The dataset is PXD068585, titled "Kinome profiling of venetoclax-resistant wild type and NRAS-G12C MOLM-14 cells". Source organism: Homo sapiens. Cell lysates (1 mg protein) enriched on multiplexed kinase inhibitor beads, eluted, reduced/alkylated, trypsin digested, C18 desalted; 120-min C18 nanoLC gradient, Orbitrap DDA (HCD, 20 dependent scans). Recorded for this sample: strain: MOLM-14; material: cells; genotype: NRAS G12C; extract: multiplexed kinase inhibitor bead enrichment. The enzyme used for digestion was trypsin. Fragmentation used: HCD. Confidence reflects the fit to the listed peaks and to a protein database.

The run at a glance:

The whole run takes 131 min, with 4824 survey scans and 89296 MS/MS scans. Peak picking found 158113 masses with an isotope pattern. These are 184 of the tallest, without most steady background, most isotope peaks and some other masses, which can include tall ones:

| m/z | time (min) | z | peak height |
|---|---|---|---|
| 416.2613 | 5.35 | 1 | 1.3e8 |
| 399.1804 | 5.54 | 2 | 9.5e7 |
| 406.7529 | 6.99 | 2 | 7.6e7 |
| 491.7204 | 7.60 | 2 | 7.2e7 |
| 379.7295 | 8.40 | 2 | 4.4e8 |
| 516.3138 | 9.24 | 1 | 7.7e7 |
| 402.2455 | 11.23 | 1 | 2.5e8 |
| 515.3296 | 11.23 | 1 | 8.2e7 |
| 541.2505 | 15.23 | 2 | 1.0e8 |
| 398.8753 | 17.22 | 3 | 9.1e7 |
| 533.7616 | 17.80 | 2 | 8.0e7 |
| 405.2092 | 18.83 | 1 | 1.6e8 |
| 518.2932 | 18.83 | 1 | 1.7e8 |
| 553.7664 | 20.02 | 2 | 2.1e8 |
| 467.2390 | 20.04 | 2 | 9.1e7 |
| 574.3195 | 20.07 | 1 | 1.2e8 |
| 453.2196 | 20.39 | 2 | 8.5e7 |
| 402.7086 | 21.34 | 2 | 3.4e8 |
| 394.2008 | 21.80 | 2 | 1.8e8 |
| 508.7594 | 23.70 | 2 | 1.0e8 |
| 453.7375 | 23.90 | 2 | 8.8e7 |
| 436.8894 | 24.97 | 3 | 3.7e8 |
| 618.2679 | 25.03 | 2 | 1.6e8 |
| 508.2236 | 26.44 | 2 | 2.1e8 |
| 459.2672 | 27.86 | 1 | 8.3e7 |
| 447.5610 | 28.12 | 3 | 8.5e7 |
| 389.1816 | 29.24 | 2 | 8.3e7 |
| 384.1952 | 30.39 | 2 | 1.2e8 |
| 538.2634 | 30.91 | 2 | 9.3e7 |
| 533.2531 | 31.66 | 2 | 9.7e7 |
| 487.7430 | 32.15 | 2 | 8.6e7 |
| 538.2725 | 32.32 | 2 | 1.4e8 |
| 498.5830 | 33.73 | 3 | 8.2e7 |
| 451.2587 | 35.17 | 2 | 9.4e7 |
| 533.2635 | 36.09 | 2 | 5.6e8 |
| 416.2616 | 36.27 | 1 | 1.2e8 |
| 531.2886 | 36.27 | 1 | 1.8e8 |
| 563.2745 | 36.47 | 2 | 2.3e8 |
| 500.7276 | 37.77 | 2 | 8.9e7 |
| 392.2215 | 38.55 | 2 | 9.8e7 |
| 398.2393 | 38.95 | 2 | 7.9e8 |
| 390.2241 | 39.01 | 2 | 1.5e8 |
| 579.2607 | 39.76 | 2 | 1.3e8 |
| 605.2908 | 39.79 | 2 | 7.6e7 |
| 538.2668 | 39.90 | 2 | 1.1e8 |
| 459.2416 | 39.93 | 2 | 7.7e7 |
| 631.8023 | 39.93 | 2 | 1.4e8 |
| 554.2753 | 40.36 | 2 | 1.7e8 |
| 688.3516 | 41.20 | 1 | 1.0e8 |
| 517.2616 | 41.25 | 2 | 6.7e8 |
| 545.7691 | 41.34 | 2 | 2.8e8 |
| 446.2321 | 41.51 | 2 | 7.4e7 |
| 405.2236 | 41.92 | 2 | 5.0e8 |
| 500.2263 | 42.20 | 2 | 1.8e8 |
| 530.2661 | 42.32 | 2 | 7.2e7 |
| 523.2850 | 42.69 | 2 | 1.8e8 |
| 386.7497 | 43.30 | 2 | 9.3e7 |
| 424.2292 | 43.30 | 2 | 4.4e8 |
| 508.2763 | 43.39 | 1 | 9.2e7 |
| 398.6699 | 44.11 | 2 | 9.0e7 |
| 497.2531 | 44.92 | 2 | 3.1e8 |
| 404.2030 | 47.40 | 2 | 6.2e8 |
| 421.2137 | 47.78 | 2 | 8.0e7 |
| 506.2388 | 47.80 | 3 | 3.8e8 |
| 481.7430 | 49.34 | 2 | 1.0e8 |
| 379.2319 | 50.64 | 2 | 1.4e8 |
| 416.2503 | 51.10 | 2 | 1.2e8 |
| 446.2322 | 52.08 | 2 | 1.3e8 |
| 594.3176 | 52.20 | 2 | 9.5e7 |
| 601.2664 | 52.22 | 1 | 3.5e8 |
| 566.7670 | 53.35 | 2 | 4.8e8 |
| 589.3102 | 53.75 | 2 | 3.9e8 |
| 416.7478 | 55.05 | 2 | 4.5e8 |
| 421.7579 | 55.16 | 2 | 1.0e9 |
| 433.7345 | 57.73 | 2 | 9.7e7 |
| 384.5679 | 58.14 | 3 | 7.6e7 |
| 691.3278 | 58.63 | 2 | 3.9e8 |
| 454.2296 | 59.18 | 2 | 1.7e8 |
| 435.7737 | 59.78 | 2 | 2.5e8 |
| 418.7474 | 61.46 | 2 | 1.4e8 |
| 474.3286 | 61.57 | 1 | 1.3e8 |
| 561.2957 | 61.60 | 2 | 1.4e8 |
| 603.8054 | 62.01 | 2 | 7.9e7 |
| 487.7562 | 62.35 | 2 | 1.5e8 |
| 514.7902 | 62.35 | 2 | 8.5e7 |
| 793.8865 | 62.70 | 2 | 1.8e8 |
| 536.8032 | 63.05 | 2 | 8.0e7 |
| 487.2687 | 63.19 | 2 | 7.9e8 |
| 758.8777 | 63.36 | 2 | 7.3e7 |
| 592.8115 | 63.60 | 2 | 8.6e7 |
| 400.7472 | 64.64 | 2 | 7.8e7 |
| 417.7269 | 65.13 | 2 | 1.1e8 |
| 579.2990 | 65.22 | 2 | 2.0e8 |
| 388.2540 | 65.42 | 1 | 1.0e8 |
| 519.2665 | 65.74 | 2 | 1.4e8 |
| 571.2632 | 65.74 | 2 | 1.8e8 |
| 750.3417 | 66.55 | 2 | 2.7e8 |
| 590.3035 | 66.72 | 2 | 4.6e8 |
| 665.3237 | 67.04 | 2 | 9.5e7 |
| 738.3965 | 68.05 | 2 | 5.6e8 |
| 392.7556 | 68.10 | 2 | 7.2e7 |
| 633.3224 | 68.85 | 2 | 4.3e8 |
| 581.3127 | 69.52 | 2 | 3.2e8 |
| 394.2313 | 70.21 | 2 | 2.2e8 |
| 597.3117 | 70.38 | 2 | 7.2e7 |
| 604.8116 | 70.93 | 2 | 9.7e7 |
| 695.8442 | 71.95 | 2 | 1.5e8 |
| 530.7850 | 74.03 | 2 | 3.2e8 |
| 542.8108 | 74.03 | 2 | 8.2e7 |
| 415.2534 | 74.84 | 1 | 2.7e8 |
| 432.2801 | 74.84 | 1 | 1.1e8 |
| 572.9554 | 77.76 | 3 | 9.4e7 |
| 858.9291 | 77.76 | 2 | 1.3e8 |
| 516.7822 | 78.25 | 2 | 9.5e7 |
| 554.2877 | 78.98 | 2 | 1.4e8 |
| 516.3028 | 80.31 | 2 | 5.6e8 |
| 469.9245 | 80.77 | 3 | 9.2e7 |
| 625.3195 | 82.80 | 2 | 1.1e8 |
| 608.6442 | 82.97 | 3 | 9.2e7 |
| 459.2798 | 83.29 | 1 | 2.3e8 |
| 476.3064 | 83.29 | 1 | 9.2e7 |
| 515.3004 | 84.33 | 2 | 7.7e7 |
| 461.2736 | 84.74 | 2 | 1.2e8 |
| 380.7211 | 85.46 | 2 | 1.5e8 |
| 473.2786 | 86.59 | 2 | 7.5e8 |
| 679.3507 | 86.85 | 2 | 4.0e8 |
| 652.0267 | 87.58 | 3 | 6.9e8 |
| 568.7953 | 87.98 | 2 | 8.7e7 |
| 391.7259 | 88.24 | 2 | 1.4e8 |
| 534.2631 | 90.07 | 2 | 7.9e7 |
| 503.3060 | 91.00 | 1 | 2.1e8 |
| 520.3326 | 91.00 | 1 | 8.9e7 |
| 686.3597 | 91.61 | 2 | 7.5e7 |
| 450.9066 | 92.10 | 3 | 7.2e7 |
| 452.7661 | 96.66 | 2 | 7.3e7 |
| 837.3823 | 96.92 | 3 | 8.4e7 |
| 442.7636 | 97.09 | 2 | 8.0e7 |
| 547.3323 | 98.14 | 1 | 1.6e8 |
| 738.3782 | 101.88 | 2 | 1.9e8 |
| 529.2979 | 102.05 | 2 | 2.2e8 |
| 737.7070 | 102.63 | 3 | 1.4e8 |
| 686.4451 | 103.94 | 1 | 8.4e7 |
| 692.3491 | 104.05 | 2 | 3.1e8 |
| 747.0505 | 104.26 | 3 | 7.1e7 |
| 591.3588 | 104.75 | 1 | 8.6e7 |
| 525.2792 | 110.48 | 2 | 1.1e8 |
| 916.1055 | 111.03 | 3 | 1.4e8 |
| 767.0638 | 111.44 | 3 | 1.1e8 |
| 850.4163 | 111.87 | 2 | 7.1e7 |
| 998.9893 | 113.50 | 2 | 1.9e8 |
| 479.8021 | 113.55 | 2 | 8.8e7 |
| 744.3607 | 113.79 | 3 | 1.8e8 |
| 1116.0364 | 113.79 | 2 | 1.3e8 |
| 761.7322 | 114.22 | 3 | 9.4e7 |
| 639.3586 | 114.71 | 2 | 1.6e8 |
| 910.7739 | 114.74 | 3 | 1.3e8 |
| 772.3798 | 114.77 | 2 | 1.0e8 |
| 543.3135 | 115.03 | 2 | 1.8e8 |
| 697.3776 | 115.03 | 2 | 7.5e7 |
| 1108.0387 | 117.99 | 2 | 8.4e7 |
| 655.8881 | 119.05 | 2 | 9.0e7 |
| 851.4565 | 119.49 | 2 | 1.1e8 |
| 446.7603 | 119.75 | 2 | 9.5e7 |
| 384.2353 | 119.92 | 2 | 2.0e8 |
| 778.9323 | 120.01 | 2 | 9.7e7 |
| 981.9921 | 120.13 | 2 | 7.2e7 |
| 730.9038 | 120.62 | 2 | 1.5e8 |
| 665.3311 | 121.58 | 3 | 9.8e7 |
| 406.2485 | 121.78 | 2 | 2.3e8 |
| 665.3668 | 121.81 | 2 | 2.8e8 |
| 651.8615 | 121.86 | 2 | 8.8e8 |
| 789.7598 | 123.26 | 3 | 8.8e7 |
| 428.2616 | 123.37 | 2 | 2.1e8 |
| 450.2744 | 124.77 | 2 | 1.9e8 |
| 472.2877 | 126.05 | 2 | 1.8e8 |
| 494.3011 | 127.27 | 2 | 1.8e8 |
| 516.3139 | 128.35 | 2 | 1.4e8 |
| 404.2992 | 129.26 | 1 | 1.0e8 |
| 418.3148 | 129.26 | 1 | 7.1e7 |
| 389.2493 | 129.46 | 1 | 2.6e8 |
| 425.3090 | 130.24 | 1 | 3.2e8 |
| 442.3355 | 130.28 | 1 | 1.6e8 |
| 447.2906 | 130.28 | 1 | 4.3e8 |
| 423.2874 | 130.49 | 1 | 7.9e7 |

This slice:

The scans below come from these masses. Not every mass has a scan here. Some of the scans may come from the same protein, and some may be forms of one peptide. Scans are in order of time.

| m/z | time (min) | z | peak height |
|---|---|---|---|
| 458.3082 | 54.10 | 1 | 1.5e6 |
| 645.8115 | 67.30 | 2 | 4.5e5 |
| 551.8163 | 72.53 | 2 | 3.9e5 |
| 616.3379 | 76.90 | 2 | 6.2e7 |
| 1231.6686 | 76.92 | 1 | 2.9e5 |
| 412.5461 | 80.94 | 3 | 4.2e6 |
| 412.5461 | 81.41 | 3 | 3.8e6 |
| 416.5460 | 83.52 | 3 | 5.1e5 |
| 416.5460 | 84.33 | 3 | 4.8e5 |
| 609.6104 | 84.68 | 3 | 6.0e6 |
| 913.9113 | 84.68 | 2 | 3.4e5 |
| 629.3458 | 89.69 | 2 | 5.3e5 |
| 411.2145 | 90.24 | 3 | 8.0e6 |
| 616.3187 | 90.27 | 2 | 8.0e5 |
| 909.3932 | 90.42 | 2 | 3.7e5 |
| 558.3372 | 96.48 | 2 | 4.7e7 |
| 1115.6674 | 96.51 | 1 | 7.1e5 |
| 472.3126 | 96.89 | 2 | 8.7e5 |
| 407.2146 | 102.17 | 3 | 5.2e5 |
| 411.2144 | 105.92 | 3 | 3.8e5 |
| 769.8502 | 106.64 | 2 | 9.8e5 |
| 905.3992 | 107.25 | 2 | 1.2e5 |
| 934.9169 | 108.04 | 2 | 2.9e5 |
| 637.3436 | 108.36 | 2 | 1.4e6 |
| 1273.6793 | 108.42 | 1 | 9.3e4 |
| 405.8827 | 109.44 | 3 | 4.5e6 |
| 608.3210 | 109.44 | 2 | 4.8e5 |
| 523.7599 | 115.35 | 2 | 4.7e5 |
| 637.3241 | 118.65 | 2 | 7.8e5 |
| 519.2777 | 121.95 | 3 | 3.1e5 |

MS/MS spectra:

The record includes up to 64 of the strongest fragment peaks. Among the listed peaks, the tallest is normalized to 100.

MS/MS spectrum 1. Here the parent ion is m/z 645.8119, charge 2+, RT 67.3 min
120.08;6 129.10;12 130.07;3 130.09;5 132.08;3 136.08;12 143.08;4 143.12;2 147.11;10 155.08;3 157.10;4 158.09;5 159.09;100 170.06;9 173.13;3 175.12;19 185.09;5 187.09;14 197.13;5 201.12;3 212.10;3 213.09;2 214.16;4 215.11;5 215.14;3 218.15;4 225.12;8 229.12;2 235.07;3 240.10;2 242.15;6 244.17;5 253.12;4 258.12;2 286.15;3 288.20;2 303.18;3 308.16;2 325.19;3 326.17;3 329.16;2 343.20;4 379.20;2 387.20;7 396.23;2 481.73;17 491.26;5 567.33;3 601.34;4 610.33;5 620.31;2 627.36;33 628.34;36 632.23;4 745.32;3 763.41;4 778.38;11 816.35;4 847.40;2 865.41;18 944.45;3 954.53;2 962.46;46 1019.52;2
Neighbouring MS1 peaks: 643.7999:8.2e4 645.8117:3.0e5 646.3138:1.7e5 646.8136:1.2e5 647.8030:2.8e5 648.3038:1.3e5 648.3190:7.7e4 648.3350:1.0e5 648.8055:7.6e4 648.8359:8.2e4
Peptide: AAWPSGTEC(+57.02)IAK
Reliability: very high, 99%
Could also be: none close
Peak annotations: 129.10 is y1-H2O, 130.09 is y1-NH3, 143.08 is b2, 147.11 is y1, 157.10 is internal PS-CO, 159.09 is imm W, 185.09 is internal PS, 201.12 is y2-NH3, 218.15 is y2, 258.12 is internal AW, 329.16 is b3, 481.73 is y9++, 491.26 is y4, 620.31 is y5, 778.38 is y7, 847.40 is y8-H2O, 865.41 is y8, 944.45 is y9-H2O, 962.46 is y9

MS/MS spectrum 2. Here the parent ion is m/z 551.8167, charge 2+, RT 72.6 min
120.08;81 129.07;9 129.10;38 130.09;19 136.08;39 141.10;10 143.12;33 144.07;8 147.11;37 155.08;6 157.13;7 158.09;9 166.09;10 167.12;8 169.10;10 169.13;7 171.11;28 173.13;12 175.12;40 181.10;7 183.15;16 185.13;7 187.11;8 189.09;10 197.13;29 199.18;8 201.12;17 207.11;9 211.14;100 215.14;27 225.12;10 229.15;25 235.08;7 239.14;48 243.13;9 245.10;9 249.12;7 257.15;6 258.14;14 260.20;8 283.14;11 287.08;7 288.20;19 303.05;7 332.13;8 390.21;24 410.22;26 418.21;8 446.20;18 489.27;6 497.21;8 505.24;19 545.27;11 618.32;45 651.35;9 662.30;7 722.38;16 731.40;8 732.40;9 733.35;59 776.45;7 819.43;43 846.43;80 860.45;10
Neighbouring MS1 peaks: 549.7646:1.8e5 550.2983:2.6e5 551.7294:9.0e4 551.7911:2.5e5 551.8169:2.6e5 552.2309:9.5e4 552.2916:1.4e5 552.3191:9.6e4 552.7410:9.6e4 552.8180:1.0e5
Peptide: GIIPANYVQK
Reliability: very high, 99%
Could also be: none close
Peak annotations: 129.10 is y1-H2O, 130.09 is y1-NH3, 136.08 is imm Y, 143.12 is a2, 147.11 is y1, 171.11 is b2, 258.14 is y2-NH3, 283.14 is internal PAN, 410.22 is y7++, 446.20 is internal PANY, 545.27 is internal PANYV, 651.35 is y5, 722.38 is y6, 819.43 is y7

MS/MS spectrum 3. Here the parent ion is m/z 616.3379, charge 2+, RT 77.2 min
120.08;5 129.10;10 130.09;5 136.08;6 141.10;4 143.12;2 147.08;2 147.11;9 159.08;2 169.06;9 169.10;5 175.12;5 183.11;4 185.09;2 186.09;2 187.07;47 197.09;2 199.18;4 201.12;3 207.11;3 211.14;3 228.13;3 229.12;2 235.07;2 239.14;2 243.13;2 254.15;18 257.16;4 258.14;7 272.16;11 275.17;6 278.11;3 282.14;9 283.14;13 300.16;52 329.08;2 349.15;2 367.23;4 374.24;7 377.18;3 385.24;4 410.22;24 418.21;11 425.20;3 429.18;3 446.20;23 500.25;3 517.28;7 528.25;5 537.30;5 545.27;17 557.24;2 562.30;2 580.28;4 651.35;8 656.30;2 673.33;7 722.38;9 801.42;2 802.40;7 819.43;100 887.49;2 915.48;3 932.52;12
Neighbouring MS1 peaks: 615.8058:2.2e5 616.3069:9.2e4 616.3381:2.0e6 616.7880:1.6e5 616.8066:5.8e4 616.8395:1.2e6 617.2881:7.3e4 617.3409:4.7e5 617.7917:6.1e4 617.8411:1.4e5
Compared with scan 2, the neutral mass is about 129.04 Da heavier. Recurring here: scan 2's y1, y5, y6, y7 and y7++. Shifted by that mass: scan 2's b2 to 300.16 (b3 here).
Peptide: EGIIPANYVQK
Reliability: very high, 99%
Could also be: none close
Peak annotations: 129.10 is y1-H2O, 130.09 is y1-NH3, 136.08 is imm Y, 141.10 is internal PA-CO, 147.11 is y1, 159.08 is a2, 169.06 is b2-H2O, 169.10 is internal PA, 186.09 is internal AN, 187.07 is b2, 211.14 is internal IP, 228.13 is internal VQ, 257.16 is y2-H2O, 258.14 is y2-NH3, 272.16 is a3, 275.17 is y2, 278.11 is internal NY, 282.14 is b3-H2O, 283.14 is internal PAN, 300.16 is b3, 349.15 is internal ANY, 374.24 is y3, 377.18 is internal NYV, 410.22 is y7++, 446.20 is internal PANY, 537.30 is y4, 545.27 is internal PANYV, 651.35 is y5, 673.33 is internal PANYVQ, 722.38 is y6, 802.40 is y7-NH3, 819.43 is y7, 932.52 is y8

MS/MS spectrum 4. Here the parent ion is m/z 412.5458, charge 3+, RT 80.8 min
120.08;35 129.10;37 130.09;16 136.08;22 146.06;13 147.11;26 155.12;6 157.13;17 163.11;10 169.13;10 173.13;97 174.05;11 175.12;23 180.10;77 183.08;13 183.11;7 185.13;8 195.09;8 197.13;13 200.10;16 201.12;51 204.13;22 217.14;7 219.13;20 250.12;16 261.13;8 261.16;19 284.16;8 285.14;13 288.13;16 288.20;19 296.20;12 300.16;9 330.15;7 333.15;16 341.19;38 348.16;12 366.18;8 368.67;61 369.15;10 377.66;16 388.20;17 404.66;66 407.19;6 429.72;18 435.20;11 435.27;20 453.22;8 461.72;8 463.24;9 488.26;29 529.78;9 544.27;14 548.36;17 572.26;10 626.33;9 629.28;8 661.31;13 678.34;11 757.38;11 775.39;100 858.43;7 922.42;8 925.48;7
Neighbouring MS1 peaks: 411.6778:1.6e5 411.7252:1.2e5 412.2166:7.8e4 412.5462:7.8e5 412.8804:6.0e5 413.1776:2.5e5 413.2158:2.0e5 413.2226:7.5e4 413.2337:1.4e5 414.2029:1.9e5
Peptide: LSLM(+15.99)PW(+3.99)FHGK
Reliability: high, 90%
Could also be: none close
Peak annotations: 120.08 is imm F, 129.10 is y1-H2O, 130.09 is y1-NH3, 147.11 is y1, 173.13 is a2, 183.11 is b2-H2O, 201.12 is b2, 204.13 is y2, 296.20 is b3-H2O, 330.15 is internal SLM(+15.99)-H2O, 341.19 is y3, 348.16 is internal SLM(+15.99), 388.20 is y6++, 429.72 is y7-CH4SO++, 435.20 is internal PW(+3.99)F, 461.72 is y7++, 488.26 is y4, 572.26 is internal PW(+3.99)FH, 629.28 is internal PW(+3.99)FHG, 661.31 is y5-NH3, 678.34 is y5, 775.39 is y6, 858.43 is y7-CH4SO, 922.42 is y7

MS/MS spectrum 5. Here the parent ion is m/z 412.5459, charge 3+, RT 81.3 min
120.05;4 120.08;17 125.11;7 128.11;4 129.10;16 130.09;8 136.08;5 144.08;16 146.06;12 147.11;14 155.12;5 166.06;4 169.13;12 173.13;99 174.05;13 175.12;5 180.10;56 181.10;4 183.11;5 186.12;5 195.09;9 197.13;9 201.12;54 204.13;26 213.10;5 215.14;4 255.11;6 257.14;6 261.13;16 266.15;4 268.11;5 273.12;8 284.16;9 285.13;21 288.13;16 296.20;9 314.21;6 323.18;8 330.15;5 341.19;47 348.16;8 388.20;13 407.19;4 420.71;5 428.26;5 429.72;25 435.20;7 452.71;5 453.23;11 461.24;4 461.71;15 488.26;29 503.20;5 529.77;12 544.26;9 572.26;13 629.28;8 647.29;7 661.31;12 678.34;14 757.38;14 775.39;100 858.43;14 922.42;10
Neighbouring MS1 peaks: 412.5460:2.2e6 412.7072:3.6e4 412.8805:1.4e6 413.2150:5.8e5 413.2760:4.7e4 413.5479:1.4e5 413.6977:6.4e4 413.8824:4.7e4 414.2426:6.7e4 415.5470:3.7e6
Same precursor as scan 4. Shared peaks include scan 4's y2, y3, y4, y5, y6, y6++, y7 and y7++.
Peptide: LSLM(+15.99)PW(+3.99)FHGK
Reliability: high, 90%
Could also be: none close
Peak annotations: 120.08 is imm F, 129.10 is y1-H2O, 130.09 is y1-NH3, 147.11 is y1, 173.13 is a2, 183.11 is b2-H2O, 186.12 is y2-H2O, 195.09 is internal HG, 201.12 is b2, 204.13 is y2, 257.14 is internal FH-CO, 261.13 is internal LM(+15.99), 285.13 is internal FH, 288.13 is internal PW(+3.99), 296.20 is b3-H2O, 314.21 is b3, 323.18 is y3-H2O, 330.15 is internal SLM(+15.99)-H2O, 341.19 is y3, 348.16 is internal SLM(+15.99), 388.20 is y6++, 429.72 is y7-CH4SO++, 435.20 is internal PW(+3.99)F, 461.24 is b4, 461.71 is y7++, 488.26 is y4, 572.26 is internal PW(+3.99)FH, 629.28 is internal PW(+3.99)FHG, 661.31 is y5-NH3, 678.34 is y5, 775.39 is y6, 858.43 is y7-CH4SO, 922.42 is y7

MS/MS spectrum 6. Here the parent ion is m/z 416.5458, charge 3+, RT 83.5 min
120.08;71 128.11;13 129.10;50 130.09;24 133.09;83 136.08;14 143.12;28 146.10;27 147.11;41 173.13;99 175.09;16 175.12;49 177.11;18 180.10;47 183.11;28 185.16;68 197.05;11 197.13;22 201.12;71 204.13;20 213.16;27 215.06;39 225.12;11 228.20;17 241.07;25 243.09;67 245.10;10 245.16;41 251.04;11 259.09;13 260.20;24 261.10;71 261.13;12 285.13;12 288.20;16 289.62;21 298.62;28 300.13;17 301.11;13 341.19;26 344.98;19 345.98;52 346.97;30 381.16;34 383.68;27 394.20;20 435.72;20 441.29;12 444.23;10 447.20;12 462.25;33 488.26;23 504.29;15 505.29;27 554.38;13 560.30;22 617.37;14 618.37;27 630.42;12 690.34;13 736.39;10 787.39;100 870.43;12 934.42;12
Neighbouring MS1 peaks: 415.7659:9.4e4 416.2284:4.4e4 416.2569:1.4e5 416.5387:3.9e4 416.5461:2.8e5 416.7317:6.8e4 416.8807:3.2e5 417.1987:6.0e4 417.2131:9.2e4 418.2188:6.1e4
Relative to scan 5, the neutral mass is about 12.00 Da heavier. The peaks in common include that scan's b2, y1, y2, y3 and y4. Shifted by that mass, divided by the ion's charge: that scan's y5 to 690.34, y6 to 787.39, y6++ to 394.20, y7 to 934.42.
Peptide: LSLM(+15.99)PW(+15.99)FHGK
Reliability: moderate, 75%
Could also be: none close
Peak annotations: 120.08 is imm F, 129.10 is y1-H2O, 130.09 is y1-NH3, 147.11 is y1, 173.13 is a2, 183.11 is b2-H2O, 201.12 is b2, 204.13 is y2, 341.19 is y3, 394.20 is y6++, 447.20 is internal PW(+15.99)F, 488.26 is y4, 690.34 is y5, 787.39 is y6, 870.43 is y7-CH4SO, 934.42 is y7

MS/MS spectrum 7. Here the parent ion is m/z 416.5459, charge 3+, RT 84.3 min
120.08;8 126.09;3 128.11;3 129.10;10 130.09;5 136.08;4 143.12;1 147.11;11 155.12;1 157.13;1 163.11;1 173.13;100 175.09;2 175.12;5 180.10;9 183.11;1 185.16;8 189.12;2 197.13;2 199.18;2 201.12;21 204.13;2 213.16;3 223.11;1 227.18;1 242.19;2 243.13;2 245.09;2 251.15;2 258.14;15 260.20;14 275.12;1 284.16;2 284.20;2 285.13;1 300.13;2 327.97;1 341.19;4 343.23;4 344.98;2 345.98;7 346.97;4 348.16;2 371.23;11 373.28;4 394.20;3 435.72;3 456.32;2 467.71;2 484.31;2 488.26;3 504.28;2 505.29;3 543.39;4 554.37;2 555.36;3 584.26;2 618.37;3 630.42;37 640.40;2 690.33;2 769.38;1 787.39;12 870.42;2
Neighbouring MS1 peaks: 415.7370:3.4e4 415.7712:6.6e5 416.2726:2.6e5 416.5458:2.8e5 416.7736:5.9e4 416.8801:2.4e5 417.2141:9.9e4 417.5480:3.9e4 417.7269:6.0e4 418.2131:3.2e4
Compared with scan 5, this peptide measures about 12.00 Da heavier. The peaks in common include scan 5's b2, y1, y2, y3 and y4. Moved by the same mass, divided by the ion's charge: scan 5's y5 to 690.33, y6 to 787.39, y6++ to 394.20, y7++ to 467.71.
Peptide: LSLM(+15.99)PW(+15.99)FHGK
Reliability: moderate, 75%
Could also be: none close
Peak annotations: 120.08 is imm F, 129.10 is y1-H2O, 130.09 is y1-NH3, 147.11 is y1, 173.13 is a2, 183.11 is b2-H2O, 201.12 is b2, 204.13 is y2, 245.09 is internal M(+15.99)P, 285.13 is internal FH, 300.13 is internal PW(+15.99), 341.19 is y3, 348.16 is internal SLM(+15.99), 394.20 is y6++, 435.72 is y7-CH4SO++, 467.71 is y7++, 488.26 is y4, 584.26 is internal PW(+15.99)FH, 690.33 is y5, 787.39 is y6, 870.42 is y7-CH4SO

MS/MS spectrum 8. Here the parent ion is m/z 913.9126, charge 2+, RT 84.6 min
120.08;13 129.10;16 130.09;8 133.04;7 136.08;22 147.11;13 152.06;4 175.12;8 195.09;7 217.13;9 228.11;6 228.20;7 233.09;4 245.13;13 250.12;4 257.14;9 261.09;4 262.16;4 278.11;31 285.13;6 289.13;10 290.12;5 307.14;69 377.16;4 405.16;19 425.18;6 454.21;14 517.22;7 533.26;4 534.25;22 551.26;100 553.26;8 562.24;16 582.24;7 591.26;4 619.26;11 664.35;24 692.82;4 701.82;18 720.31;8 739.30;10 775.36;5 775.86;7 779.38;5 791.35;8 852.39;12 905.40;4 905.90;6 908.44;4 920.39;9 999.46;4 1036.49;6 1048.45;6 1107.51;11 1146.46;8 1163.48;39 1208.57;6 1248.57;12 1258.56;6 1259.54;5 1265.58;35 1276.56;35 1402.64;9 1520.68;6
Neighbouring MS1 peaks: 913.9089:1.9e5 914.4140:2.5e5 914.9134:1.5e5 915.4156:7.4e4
Peptide: YNFHGTAEQDLPFC(+57.02)K
Reliability: very high, 99%
Could also be: none close
Peak annotations: 120.08 is imm F, 129.10 is y1-H2O, 130.09 is y1-NH3, 133.04 is imm C(cam), 136.08 is imm Y, 147.11 is y1, 195.09 is internal HG, 217.13 is internal PF-CO, 245.13 is internal PF, 250.12 is a2, 257.14 is internal FH-CO, 261.09 is b2-NH3, 278.11 is b2, 285.13 is internal FH, 289.13 is y2-H2O, 290.12 is y2-NH3, 307.14 is y2, 405.16 is internal PFC(+57.02), 425.18 is b3, 454.21 is y3, 534.25 is a4, 551.26 is y4, 562.24 is b4, 582.24 is b10++, 591.26 is a5, 619.26 is b5, 664.35 is y5, 692.82 is y12-H2O++, 701.82 is y12++, 720.31 is b6, 775.36 is y13++, 775.86 is y13++ isotope, 779.38 is y6, 791.35 is b7, 905.40 is p-NH3++, 905.90 is p-NH3++ isotope, 920.39 is b8, 1036.49 is y8, 1048.45 is b9, 1107.51 is y9, 1163.48 is b10, 1208.57 is y10, 1248.57 is y11-NH3, 1258.56 is b11-H2O, 1259.54 is b11-NH3, 1265.58 is y11, 1276.56 is b11, 1402.64 is y12, 1520.68 is b13

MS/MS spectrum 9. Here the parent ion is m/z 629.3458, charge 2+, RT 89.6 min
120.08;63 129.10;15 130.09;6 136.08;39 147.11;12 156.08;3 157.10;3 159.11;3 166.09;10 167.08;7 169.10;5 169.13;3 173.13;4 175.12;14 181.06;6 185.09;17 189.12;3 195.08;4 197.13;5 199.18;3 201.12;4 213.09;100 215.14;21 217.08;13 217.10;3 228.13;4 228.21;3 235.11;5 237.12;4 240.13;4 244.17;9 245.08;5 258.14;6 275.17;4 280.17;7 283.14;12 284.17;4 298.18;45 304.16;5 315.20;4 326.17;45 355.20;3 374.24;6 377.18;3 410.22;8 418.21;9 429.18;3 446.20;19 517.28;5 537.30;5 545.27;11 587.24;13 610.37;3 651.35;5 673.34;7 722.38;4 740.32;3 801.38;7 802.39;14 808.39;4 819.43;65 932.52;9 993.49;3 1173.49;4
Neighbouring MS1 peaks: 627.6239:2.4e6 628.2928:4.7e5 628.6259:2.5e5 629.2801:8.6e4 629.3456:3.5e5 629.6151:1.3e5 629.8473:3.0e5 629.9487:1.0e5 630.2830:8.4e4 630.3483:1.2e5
Against scan 3, this peptide measures about 26.02 Da heavier. Shared peaks include scan 3's y2, y3, y4, y5, y6, y7, y7++ and y8. Moved by the same mass: that scan's b2 to 213.09, b3 to 326.17.
Peptide: (+26.02)-EGIIPANYVQK
Reliability: high, 90%
Could also be: none close
Peak annotations: 129.10 is y1-H2O, 130.09 is y1-NH3, 136.08 is imm Y, 147.11 is y1, 169.10 is internal PA, 185.09 is a2, 195.08 is b2-H2O, 213.09 is b2, 228.13 is internal VQ, 258.14 is y2-NH3, 275.17 is y2, 283.14 is internal PAN, 298.18 is a3, 326.17 is b3, 374.24 is y3, 377.18 is internal NYV, 410.22 is y7++, 446.20 is internal PANY, 537.30 is y4, 545.27 is internal PANYV, 651.35 is y5, 722.38 is y6, 819.43 is y7, 932.52 is y8

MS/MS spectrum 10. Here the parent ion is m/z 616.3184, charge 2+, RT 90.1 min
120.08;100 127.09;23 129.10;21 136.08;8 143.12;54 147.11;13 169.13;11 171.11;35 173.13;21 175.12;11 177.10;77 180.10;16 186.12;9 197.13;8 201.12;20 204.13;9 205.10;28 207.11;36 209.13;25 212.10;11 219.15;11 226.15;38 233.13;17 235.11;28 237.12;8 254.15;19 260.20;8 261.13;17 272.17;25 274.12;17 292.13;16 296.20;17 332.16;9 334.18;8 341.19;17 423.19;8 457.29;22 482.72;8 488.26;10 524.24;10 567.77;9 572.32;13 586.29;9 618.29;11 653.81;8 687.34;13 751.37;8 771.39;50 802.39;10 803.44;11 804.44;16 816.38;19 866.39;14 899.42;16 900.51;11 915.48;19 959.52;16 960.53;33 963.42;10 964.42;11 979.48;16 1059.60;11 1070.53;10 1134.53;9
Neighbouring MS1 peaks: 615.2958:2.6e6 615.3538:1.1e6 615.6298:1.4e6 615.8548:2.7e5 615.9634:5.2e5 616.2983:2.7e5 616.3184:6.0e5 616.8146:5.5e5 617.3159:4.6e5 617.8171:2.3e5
Relative to scan 4, this peptide measures about 3.99 Da lighter. Recurring here: scan 4's b2, y1, y2, y3 and y4. Shifted by that mass: that scan's y6 to 771.39.
Peptide: LSLM(+15.99)PWFHGK
Reliability: very high, 99%
Could also be: none close
Peak annotations: 120.08 is imm F, 129.10 is y1-H2O, 147.11 is y1, 173.13 is a2, 186.12 is y2-H2O, 201.12 is b2, 204.13 is y2, 296.20 is b3-H2O, 341.19 is y3, 488.26 is y4, 771.39 is y6

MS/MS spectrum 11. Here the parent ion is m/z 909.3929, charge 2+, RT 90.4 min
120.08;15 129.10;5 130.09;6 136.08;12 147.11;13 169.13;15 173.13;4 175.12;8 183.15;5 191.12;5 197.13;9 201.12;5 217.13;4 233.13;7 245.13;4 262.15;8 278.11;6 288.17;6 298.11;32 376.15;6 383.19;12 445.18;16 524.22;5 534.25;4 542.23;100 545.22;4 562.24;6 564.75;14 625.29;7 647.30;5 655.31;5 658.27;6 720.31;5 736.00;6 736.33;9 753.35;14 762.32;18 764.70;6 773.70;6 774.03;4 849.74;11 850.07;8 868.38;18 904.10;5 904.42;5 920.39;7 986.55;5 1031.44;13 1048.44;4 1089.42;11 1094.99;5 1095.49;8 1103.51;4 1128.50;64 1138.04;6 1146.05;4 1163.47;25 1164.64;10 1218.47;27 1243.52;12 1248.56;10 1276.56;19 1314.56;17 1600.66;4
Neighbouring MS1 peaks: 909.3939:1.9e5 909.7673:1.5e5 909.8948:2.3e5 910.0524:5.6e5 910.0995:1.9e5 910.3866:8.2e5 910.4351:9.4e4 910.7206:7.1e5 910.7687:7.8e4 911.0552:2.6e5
Relative to scan 8, the neutral mass is about 9.04 Da lighter. Shared peaks include scan 8's b2, b4, b6, b8, b9, b10, b11 and y1. Moved by the same mass: that scan's y2 to 298.11, y3 to 445.18, y4 to 542.23, y5 to 655.31.
Peptide: YNFHGTAEQDLPFC(+47.98)K
Reliability: high, 90%
Could also be: none close
Peak annotations: 120.08 is imm F, 129.10 is y1-H2O, 130.09 is y1-NH3, 136.08 is imm Y, 147.11 is y1, 217.13 is internal PF-CO, 245.13 is internal PF, 278.11 is b2, 298.11 is y2, 445.18 is y3, 524.22 is y4-H2O, 534.25 is a4, 542.23 is y4, 545.22 is b4-NH3, 562.24 is b4, 655.31 is y5, 720.31 is b6, 920.39 is b8, 1048.44 is b9, 1163.47 is b10, 1248.56 is a11, 1276.56 is b11

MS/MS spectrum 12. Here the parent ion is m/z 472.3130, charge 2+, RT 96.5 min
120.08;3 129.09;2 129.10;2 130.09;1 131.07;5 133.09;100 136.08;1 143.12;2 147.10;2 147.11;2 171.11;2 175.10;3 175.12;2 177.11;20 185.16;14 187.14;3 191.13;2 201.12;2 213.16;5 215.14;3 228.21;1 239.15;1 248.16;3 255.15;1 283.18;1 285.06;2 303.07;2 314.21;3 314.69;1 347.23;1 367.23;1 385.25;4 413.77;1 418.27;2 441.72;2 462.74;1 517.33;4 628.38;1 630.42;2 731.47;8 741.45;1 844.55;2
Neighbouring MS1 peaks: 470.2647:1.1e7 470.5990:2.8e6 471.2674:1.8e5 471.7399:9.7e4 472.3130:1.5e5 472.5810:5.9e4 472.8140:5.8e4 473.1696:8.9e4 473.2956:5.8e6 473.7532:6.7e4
Peptide: VLTIVAVTK
Reliability: very high, 99%
Could also be: none close
Peak annotations: 129.10 is y1-H2O, 130.09 is y1-NH3, 147.11 is y1, 185.16 is a2, 201.12 is y4-NH3++, 213.16 is b2, 248.16 is y2, 314.21 is b3, 347.23 is y3, 385.25 is internal TIVA, 413.77 is y8-H2O++, 418.27 is y4, 517.33 is y5, 630.42 is y6, 731.47 is y7, 844.55 is y8

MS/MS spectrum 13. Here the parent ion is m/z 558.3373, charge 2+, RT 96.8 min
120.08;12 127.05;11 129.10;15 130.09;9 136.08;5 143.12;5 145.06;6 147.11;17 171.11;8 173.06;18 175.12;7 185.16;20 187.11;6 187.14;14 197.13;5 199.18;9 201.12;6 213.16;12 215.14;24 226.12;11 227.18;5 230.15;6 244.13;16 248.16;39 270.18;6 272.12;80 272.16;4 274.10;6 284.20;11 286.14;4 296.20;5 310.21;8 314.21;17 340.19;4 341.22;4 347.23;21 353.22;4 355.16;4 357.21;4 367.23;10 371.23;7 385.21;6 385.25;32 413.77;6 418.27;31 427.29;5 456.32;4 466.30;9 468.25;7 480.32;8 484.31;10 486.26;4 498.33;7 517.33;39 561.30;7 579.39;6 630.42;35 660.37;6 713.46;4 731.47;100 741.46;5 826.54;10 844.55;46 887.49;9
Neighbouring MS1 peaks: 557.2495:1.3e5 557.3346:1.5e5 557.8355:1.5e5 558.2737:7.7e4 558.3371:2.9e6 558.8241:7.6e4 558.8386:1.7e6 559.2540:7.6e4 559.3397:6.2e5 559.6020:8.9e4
Compared with scan 12, this peptide measures about 172.05 Da heavier. Recurring here: that scan's y1, y2, y3, y4, y5, y6, y7 and y8. Shifted by that mass: that scan's b2 to 385.21 (b4 here), b3 to 486.26 (b5 here).
Peptide: GDVLTIVAVTK
Reliability: very high, 99%
Could also be: none close
Peak annotations: 129.10 is y1-H2O, 130.09 is y1-NH3, 143.12 is internal VA-CO, 145.06 is a2, 147.11 is y1, 171.11 is internal VA, 173.06 is b2, 185.16 is internal VL-CO, 187.14 is internal LT-CO, 197.13 is internal LT-H2O, 201.12 is internal VT, 213.16 is internal VL, 215.14 is internal LT, 230.15 is y2-H2O, 244.13 is a3, 248.16 is y2, 270.18 is internal VAV, 272.12 is b3, 272.16 is internal AVT, 284.20 is internal IVA, 296.20 is internal VLT-H2O, 314.21 is internal VLT, 347.23 is y3, 357.21 is a4, 371.23 is internal VAVT, 385.21 is b4, 385.25 is internal TIVA, 413.77 is y8-H2O++, 418.27 is y4, 427.29 is internal VLTI, 468.25 is b5-H2O, 486.26 is b5, 517.33 is y5, 630.42 is y6, 713.46 is y7-H2O, 731.47 is y7, 826.54 is y8-H2O, 844.55 is y8

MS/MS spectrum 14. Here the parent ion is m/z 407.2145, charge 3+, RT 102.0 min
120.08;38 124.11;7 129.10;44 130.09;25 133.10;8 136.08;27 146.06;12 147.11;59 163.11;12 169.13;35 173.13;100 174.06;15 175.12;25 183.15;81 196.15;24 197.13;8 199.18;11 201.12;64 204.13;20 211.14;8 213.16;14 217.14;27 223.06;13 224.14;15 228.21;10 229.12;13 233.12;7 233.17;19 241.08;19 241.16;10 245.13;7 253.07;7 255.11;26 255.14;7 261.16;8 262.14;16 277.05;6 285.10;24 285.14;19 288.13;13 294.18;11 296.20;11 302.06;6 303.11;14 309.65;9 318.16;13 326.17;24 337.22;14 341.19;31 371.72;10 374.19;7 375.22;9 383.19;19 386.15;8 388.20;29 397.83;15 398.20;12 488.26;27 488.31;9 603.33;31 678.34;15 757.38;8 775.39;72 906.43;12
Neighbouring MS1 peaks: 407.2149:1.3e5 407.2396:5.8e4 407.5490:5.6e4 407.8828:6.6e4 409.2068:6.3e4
Against scan 4, the neutral mass is about 15.99 Da lighter. The peaks in common include that scan's b2, y1, y2, y3, y4, y5, y6 and y6++. Moved by the same mass: that scan's y7 to 906.43.
Peptide: LSLMPW(+3.99)FHGK
Reliability: high, 90%
Could also be: none close
Peak annotations: 120.08 is imm F, 129.10 is y1-H2O, 130.09 is y1-NH3, 147.11 is y1, 173.13 is a2, 201.12 is b2, 204.13 is y2, 296.20 is b3-H2O, 341.19 is y3, 388.20 is y6++, 488.26 is y4, 678.34 is y5, 775.39 is y6, 906.43 is y7

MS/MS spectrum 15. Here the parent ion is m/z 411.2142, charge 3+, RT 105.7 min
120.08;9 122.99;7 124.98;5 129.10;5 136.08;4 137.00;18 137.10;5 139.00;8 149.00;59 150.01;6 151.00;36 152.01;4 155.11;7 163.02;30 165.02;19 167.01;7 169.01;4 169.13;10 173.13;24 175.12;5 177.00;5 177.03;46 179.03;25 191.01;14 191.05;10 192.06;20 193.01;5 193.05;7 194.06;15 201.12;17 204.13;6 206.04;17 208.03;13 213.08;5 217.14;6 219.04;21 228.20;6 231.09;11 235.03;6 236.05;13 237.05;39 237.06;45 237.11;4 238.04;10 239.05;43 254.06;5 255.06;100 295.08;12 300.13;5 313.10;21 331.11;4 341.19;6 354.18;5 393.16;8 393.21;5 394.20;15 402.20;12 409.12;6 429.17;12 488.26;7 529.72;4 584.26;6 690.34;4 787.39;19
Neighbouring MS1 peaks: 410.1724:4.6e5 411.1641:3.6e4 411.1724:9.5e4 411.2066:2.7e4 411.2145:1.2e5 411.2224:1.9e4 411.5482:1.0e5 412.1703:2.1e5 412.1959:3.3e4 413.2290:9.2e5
Peptide: LSLMPW(+15.99)FHGK
Reliability: low, 40%
Could also be: none close
Peak annotations: 120.08 is imm F, 129.10 is y1-H2O, 173.13 is a2, 201.12 is b2, 204.13 is y2, 341.19 is y3, 394.20 is y6++, 488.26 is y4, 690.34 is y5, 787.39 is y6

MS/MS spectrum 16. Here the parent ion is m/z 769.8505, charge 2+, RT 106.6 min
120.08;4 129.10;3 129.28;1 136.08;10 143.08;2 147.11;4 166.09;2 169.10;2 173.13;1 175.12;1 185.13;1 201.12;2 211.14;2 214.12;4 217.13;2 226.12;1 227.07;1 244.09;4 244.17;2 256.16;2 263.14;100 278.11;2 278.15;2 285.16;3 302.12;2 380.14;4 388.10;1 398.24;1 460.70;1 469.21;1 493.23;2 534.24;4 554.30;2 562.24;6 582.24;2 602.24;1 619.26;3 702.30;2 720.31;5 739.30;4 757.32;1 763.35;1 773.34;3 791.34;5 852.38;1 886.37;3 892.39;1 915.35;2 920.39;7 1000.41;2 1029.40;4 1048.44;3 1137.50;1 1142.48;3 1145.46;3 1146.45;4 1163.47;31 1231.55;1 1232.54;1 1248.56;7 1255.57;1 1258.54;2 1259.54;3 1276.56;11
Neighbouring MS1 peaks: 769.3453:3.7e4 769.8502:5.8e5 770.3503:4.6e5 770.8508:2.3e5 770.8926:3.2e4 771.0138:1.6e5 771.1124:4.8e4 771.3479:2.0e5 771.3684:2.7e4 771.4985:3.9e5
Compared with scan 8, the neutral mass is about 288.12 Da lighter. The peaks in common include scan 8's b5, b6, b7, b8, b9, b10, b10++ and b11. Shifted by that mass: scan 8's y3 to 166.09 (y1 here), y4 to 263.14 (y2 here).
Peptide: YNFHGTAEQDLPF
Reliability: very high, 99%
Could also be: none close
Peak annotations: 120.08 is imm F, 136.08 is imm Y, 166.09 is y1, 211.14 is internal LP, 244.09 is internal QD, 263.14 is y2, 278.11 is b2, 460.70 is b8++, 534.24 is a4, 562.24 is b4, 582.24 is b10++, 602.24 is b5-NH3, 619.26 is b5, 702.30 is b6-H2O, 720.31 is b6, 763.35 is a7, 773.34 is b7-H2O, 791.34 is b7, 892.39 is a8, 920.39 is b8, 1048.44 is b9, 1145.46 is b10-H2O, 1146.45 is b10-NH3, 1163.47 is b10, 1248.56 is a11, 1258.54 is b11-H2O, 1259.54 is b11-H2O isotope, 1276.56 is b11

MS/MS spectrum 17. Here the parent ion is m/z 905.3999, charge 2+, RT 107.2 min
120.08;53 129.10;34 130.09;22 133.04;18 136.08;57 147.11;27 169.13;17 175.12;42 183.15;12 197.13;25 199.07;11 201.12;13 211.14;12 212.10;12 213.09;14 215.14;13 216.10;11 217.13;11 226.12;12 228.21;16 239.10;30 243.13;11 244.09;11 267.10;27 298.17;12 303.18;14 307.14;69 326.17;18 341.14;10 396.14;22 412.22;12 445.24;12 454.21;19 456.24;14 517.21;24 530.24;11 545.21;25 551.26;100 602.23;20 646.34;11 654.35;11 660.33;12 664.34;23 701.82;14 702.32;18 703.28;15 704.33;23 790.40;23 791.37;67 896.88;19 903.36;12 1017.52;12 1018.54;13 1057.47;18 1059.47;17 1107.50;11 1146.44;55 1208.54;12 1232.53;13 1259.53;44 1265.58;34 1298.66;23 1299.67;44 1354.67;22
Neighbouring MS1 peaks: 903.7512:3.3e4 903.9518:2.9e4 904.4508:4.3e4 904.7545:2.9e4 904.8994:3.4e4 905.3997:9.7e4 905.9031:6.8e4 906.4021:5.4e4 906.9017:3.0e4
Compared with scan 8, this peptide measures about 17.03 Da lighter. Shared peaks include that scan's y1, y2, y3, y4, y5, y9, y11 and y12++. Moved by the same mass: that scan's b4 to 545.21, b5 to 602.23, b6 to 703.28, b8 to 903.36, b10 to 1146.44.
Peptide: YN(-17.03)FHGTAEQDLPFC(+57.02)K
Reliability: moderate, 70%
Could also be: none close
Peak annotations: 120.08 is imm F, 129.10 is y1-H2O, 130.09 is y1-NH3, 133.04 is imm C(cam), 136.08 is imm Y, 147.11 is y1, 183.15 is internal LP-CO, 211.14 is internal LP, 216.10 is internal QD-CO, 244.09 is internal QD, 307.14 is y2, 326.17 is internal DLP, 454.21 is y3, 517.21 is a4, 545.21 is b4, 551.26 is y4, 602.23 is b5, 664.34 is y5, 701.82 is y12++, 702.32 is y12++ isotope, 703.28 is b6, 896.88 is p-NH3++, 903.36 is b8, 1107.50 is y9, 1146.44 is b10, 1208.54 is y10, 1259.53 is b11, 1265.58 is y11

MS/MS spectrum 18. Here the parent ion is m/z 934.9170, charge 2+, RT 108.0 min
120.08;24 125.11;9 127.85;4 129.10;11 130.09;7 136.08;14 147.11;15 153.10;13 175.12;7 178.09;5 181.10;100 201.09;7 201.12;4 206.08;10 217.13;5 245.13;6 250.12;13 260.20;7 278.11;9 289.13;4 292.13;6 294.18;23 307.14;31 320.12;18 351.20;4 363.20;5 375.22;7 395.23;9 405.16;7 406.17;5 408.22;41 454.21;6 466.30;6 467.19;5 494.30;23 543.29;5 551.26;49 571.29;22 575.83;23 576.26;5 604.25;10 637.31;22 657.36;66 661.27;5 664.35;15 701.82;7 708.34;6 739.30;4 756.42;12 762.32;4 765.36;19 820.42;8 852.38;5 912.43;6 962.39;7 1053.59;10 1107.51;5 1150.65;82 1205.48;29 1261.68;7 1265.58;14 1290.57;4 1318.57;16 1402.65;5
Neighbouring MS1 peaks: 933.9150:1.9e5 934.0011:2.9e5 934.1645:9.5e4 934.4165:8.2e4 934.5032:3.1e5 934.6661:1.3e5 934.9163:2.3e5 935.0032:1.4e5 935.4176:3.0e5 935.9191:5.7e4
Relative to scan 8, the neutral mass is about 42.01 Da heavier. Shared peaks include scan 8's y2, y3, y4, y5, y9, y11, y12 and y12++. Shifted by that mass: scan 8's b2 to 320.12, b3 to 467.19, b4 to 604.25, b5 to 661.27, b6 to 762.32.
Peptide: (+42.01)-YNFHGTAEQDLPFC(+57.02)K
Reliability: high, 85%
Could also be: none close
Peak annotations: 120.08 is imm F, 129.10 is y1-H2O, 130.09 is y1-NH3, 136.08 is imm Y, 147.11 is y1, 178.09 is a1, 206.08 is b1, 289.13 is y2-H2O, 292.13 is a2, 307.14 is y2, 320.12 is b2, 405.16 is internal PFC(+57.02), 454.21 is y3, 467.19 is b3, 551.26 is y4, 576.26 is a4, 604.25 is b4, 661.27 is b5, 664.35 is y5, 701.82 is y12++, 762.32 is b6, 962.39 is b8, 1107.51 is y9, 1205.48 is b10, 1265.58 is y11, 1290.57 is a11, 1318.57 is b11, 1402.65 is y12

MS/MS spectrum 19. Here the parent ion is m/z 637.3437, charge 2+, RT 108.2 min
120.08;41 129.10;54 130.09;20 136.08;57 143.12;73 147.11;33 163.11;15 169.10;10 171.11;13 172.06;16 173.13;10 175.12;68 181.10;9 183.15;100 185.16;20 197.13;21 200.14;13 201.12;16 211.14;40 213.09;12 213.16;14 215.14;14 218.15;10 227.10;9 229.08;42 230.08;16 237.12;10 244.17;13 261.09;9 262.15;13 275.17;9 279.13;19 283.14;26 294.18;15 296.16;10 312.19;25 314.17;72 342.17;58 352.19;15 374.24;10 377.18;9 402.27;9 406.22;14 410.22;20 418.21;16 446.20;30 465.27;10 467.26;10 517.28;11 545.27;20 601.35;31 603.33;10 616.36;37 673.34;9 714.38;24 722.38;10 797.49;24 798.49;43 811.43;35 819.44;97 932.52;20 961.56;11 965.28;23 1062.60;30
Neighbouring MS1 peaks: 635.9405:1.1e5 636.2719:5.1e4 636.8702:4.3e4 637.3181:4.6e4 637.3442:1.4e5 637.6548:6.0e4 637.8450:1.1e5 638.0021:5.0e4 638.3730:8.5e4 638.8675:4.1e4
Relative to scan 3, the neutral mass is about 42.01 Da heavier. Recurring here: scan 3's y1, y2, y3, y6, y7, y7++ and y8. Shifted by that mass: scan 3's b2 to 229.08, b3 to 342.17.
Peptide: (+42.01)-EGIIPANYVQK
Reliability: high, 90%
Could also be: none close
Peak annotations: 129.10 is y1-H2O, 130.09 is y1-NH3, 136.08 is imm Y, 147.11 is y1, 172.06 is b1, 229.08 is b2, 275.17 is y2, 283.14 is internal PAN, 314.17 is a3, 342.17 is b3, 374.24 is y3, 377.18 is internal NYV, 410.22 is y7++, 446.20 is internal PANY, 545.27 is internal PANYV, 722.38 is y6, 819.44 is y7, 932.52 is y8

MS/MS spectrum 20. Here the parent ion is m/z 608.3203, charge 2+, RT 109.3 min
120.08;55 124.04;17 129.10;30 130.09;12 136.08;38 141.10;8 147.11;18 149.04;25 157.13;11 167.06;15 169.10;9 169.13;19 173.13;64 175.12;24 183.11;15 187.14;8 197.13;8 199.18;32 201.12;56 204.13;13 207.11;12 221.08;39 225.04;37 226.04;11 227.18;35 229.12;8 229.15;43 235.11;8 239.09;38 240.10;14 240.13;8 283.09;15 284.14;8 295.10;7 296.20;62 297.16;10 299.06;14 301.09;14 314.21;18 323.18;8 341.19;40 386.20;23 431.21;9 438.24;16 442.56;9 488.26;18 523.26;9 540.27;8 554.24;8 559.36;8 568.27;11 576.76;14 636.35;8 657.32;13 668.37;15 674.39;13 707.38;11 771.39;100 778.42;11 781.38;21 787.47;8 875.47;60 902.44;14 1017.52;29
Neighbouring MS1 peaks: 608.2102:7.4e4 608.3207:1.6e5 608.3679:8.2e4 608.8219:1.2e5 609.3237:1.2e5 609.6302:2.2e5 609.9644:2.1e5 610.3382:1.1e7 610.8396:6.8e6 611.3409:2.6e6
Compared with scan 14, this peptide measures about 4.00 Da lighter. Shared peaks include that scan's b2, y1, y2, y3 and y4. Moved by the same mass, divided by the ion's charge: scan 14's y6 to 771.39, y6++ to 386.20, y7 to 902.44.
Peptide: LSLMPWFHGK
Reliability: very high, 99%
Could also be: none close
Peak annotations: 120.08 is imm F, 129.10 is y1-H2O, 130.09 is y1-NH3, 147.11 is y1, 173.13 is a2, 183.11 is b2-H2O, 201.12 is b2, 204.13 is y2, 296.20 is b3-H2O, 314.21 is b3, 323.18 is y3-H2O, 341.19 is y3, 386.20 is y6++, 431.21 is internal PWF, 488.26 is y4, 568.27 is internal PWFH, 657.32 is y5-NH3, 771.39 is y6, 902.44 is y7

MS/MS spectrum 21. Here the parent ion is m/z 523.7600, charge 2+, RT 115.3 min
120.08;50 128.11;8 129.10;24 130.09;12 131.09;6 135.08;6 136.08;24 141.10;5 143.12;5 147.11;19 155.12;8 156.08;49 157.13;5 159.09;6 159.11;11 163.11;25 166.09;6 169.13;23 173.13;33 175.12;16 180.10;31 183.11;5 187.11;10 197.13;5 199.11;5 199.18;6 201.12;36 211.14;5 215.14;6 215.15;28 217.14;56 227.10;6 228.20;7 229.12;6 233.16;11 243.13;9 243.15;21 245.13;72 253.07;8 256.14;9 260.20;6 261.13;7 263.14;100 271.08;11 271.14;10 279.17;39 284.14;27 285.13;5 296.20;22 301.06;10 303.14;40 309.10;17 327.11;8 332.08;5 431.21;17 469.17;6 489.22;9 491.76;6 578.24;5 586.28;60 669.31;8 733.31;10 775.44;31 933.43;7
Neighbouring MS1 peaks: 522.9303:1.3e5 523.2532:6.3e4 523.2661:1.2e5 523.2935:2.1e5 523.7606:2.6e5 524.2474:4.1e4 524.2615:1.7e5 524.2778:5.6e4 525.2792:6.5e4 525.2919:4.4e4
Compared with scan 10, this peptide measures about 185.12 Da lighter. Recurring here: scan 10's b2. Shifted by that mass: scan 10's y3 to 156.08 (y1 here), y4 to 303.14 (y2 here), y6 to 586.28 (y4 here).
Peptide: LSLM(+15.99)PWFH
Reliability: very high, 99%
Could also be: none close
Peak annotations: 120.08 is imm F, 156.08 is y1, 159.09 is imm W, 173.13 is a2, 183.11 is b2-H2O, 201.12 is b2, 285.13 is y2-H2O, 296.20 is b3-H2O, 303.14 is y2, 431.21 is internal PWF, 489.22 is y3, 491.76 is p-CH4SO++, 578.24 is internal M(+15.99)PWF, 586.28 is y4, 669.31 is y5-CH4SO, 733.31 is y5, 933.43 is y7

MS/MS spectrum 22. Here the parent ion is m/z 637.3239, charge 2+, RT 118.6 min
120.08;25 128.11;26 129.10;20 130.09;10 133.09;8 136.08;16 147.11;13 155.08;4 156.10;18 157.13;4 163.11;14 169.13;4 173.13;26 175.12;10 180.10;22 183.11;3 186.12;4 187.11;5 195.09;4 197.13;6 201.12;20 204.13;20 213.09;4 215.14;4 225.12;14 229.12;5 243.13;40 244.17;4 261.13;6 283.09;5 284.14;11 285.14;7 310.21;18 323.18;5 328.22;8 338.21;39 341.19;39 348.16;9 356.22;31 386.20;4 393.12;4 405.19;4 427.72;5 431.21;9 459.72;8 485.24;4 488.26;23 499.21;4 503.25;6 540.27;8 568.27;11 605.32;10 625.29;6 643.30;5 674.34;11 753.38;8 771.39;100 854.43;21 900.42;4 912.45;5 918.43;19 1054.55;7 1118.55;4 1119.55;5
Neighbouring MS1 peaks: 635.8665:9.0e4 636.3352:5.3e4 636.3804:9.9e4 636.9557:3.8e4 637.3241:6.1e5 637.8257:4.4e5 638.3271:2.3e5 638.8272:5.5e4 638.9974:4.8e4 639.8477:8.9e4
Against scan 10, this peptide measures about 42.01 Da heavier. Recurring here: that scan's y1, y2, y3, y4 and y6. Shifted by that mass: that scan's b2 to 243.13.
Peptide: (+42.01)-LSLM(+15.99)PWFHGK
Reliability: high, 90%
Could also be: none close
Peak annotations: 120.08 is imm F, 128.11 is a1, 129.10 is y1-H2O, 130.09 is y1-NH3, 147.11 is y1, 156.10 is b1, 173.13 is internal SL-CO, 183.11 is internal SL-H2O, 186.12 is y2-H2O, 187.11 is y2-NH3, 195.09 is internal HG, 201.12 is internal SL, 204.13 is y2, 215.14 is a2, 225.12 is b2-H2O, 243.13 is b2, 261.13 is internal LM(+15.99), 284.14 is internal PW, 285.14 is internal FH, 323.18 is y3-H2O, 328.22 is a3, 338.21 is b3-H2O, 341.19 is y3, 348.16 is internal SLM(+15.99), 356.22 is b3, 386.20 is y6++, 427.72 is y7-CH4SO++, 431.21 is internal PWF, 459.72 is y7++, 485.24 is b4-H2O, 488.26 is y4, 503.25 is b4, 568.27 is internal PWFH, 605.32 is p-CH4SO++, 625.29 is internal PWFHG, 674.34 is y5, 771.39 is y6, 854.43 is y7-CH4SO, 918.43 is y7, 1054.55 is y9-CH4SO, 1118.55 is y9, 1119.55 is y9 isotope

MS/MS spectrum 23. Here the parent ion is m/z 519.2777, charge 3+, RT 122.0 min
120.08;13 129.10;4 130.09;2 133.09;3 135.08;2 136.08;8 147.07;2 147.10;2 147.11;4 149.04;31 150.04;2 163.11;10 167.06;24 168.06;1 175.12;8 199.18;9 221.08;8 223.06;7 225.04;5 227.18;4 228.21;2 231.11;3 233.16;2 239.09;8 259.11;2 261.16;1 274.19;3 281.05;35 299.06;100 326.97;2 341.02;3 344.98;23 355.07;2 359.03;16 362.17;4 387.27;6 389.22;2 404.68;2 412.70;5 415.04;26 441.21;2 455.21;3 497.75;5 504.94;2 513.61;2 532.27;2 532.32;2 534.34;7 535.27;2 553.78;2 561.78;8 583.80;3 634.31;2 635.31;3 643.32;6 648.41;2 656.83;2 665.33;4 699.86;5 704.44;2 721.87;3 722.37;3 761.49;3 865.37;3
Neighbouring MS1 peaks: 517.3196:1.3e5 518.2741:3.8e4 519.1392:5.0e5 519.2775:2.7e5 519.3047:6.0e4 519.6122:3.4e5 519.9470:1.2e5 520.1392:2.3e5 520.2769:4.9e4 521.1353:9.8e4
Peptide: LLYPPETGLFLVR with a calcium ion in place of two protons (+37.947 Da); the site is not settled
Reliability: moderate, 75%
Could also be: none close
Peak annotations: 120.08 is imm F, 136.08 is imm Y, 175.12 is y1, 199.18 is a2, 227.18 is b2, 274.19 is y2, 387.27 is y3, 534.34 is y4, 535.27 is y9++, 583.80 is y10++, 665.33 is y11++, 704.44 is y6, 721.87 is y12++, 722.37 is y12++ isotope

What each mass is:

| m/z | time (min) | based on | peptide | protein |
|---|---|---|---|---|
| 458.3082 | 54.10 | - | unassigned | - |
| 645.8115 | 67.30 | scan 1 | AAWPSGTEC(+57.02)IAK | CSK |
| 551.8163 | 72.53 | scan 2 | GIIPANYVQK | CSK |
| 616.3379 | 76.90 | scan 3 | EGIIPANYVQK | CSK |
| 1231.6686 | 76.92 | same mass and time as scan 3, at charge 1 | EGIIPANYVQK | CSK |
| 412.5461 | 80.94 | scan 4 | LSLM(+15.99)PW(+3.99)FHGK | CSK (or a close relative) |
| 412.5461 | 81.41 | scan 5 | LSLM(+15.99)PW(+3.99)FHGK | CSK (or a close relative) |
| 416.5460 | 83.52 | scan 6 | LSLM(+15.99)PW(+15.99)FHGK (uncertain) | CSK (or a close relative), if the peptide is right |
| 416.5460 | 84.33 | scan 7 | LSLM(+15.99)PW(+15.99)FHGK (uncertain) | CSK (or a close relative), if the peptide is right |
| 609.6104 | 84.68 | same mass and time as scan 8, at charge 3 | YNFHGTAEQDLPFC(+57.02)K | CSK |
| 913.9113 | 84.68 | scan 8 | YNFHGTAEQDLPFC(+57.02)K | CSK |
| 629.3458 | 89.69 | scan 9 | (+26.02)-EGIIPANYVQK | CSK |
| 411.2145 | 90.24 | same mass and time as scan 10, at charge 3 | LSLM(+15.99)PWFHGK | CSK (or a close relative) |
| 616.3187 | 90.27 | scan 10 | LSLM(+15.99)PWFHGK | CSK (or a close relative) |
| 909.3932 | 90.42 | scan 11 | YNFHGTAEQDLPFC(+47.98)K | CSK |
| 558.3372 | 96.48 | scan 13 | GDVLTIVAVTK | CSK |
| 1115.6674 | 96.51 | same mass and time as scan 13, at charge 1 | GDVLTIVAVTK | CSK |
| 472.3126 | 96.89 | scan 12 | VLTIVAVTK | CSK |
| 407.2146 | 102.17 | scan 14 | LSLMPW(+3.99)FHGK | CSK (or a close relative) |
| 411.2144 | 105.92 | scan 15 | LSLMPW(+15.99)FHGK (only a guess) | CSK (or a close relative), if the peptide is right |
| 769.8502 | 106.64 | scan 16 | YNFHGTAEQDLPF | CSK |
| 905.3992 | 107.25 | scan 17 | YN(-17.03)FHGTAEQDLPFC(+57.02)K (uncertain) | CSK, if the peptide is right |
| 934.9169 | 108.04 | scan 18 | (+42.01)-YNFHGTAEQDLPFC(+57.02)K | CSK |
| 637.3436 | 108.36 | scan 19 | (+42.01)-EGIIPANYVQK | CSK |
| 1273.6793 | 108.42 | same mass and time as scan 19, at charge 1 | (+42.01)-EGIIPANYVQK | CSK |
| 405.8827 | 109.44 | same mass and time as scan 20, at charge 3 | LSLMPWFHGK | CSK (or a close relative) |
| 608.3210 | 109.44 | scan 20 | LSLMPWFHGK | CSK (or a close relative) |
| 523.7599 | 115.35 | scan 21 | LSLM(+15.99)PWFH | CSK (or a close relative) |
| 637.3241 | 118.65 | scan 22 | (+42.01)-LSLM(+15.99)PWFHGK | CSK (or a close relative) |
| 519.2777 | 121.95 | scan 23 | LLYPPETGLFLVR, carrying a calcium ion in place of two protons (+37.947 Da) at an undetermined site (uncertain) | CSK, if the peptide is right |

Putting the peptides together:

- Scans 1, 2, 3, 4, 5, 8, 9, 10, 11, 12, 13, 14, 16, 18, 19, 20, 21 and 22: 9 peptides of Tyrosine-protein kinase CSK (CSK, P41240). These scans cover residues 6-43, 57-67 and 77-86 of its 450 residues. 2 of the peptides could also come from a close relative. Scans 6, 7, 15, 17 and 23 may belong here too.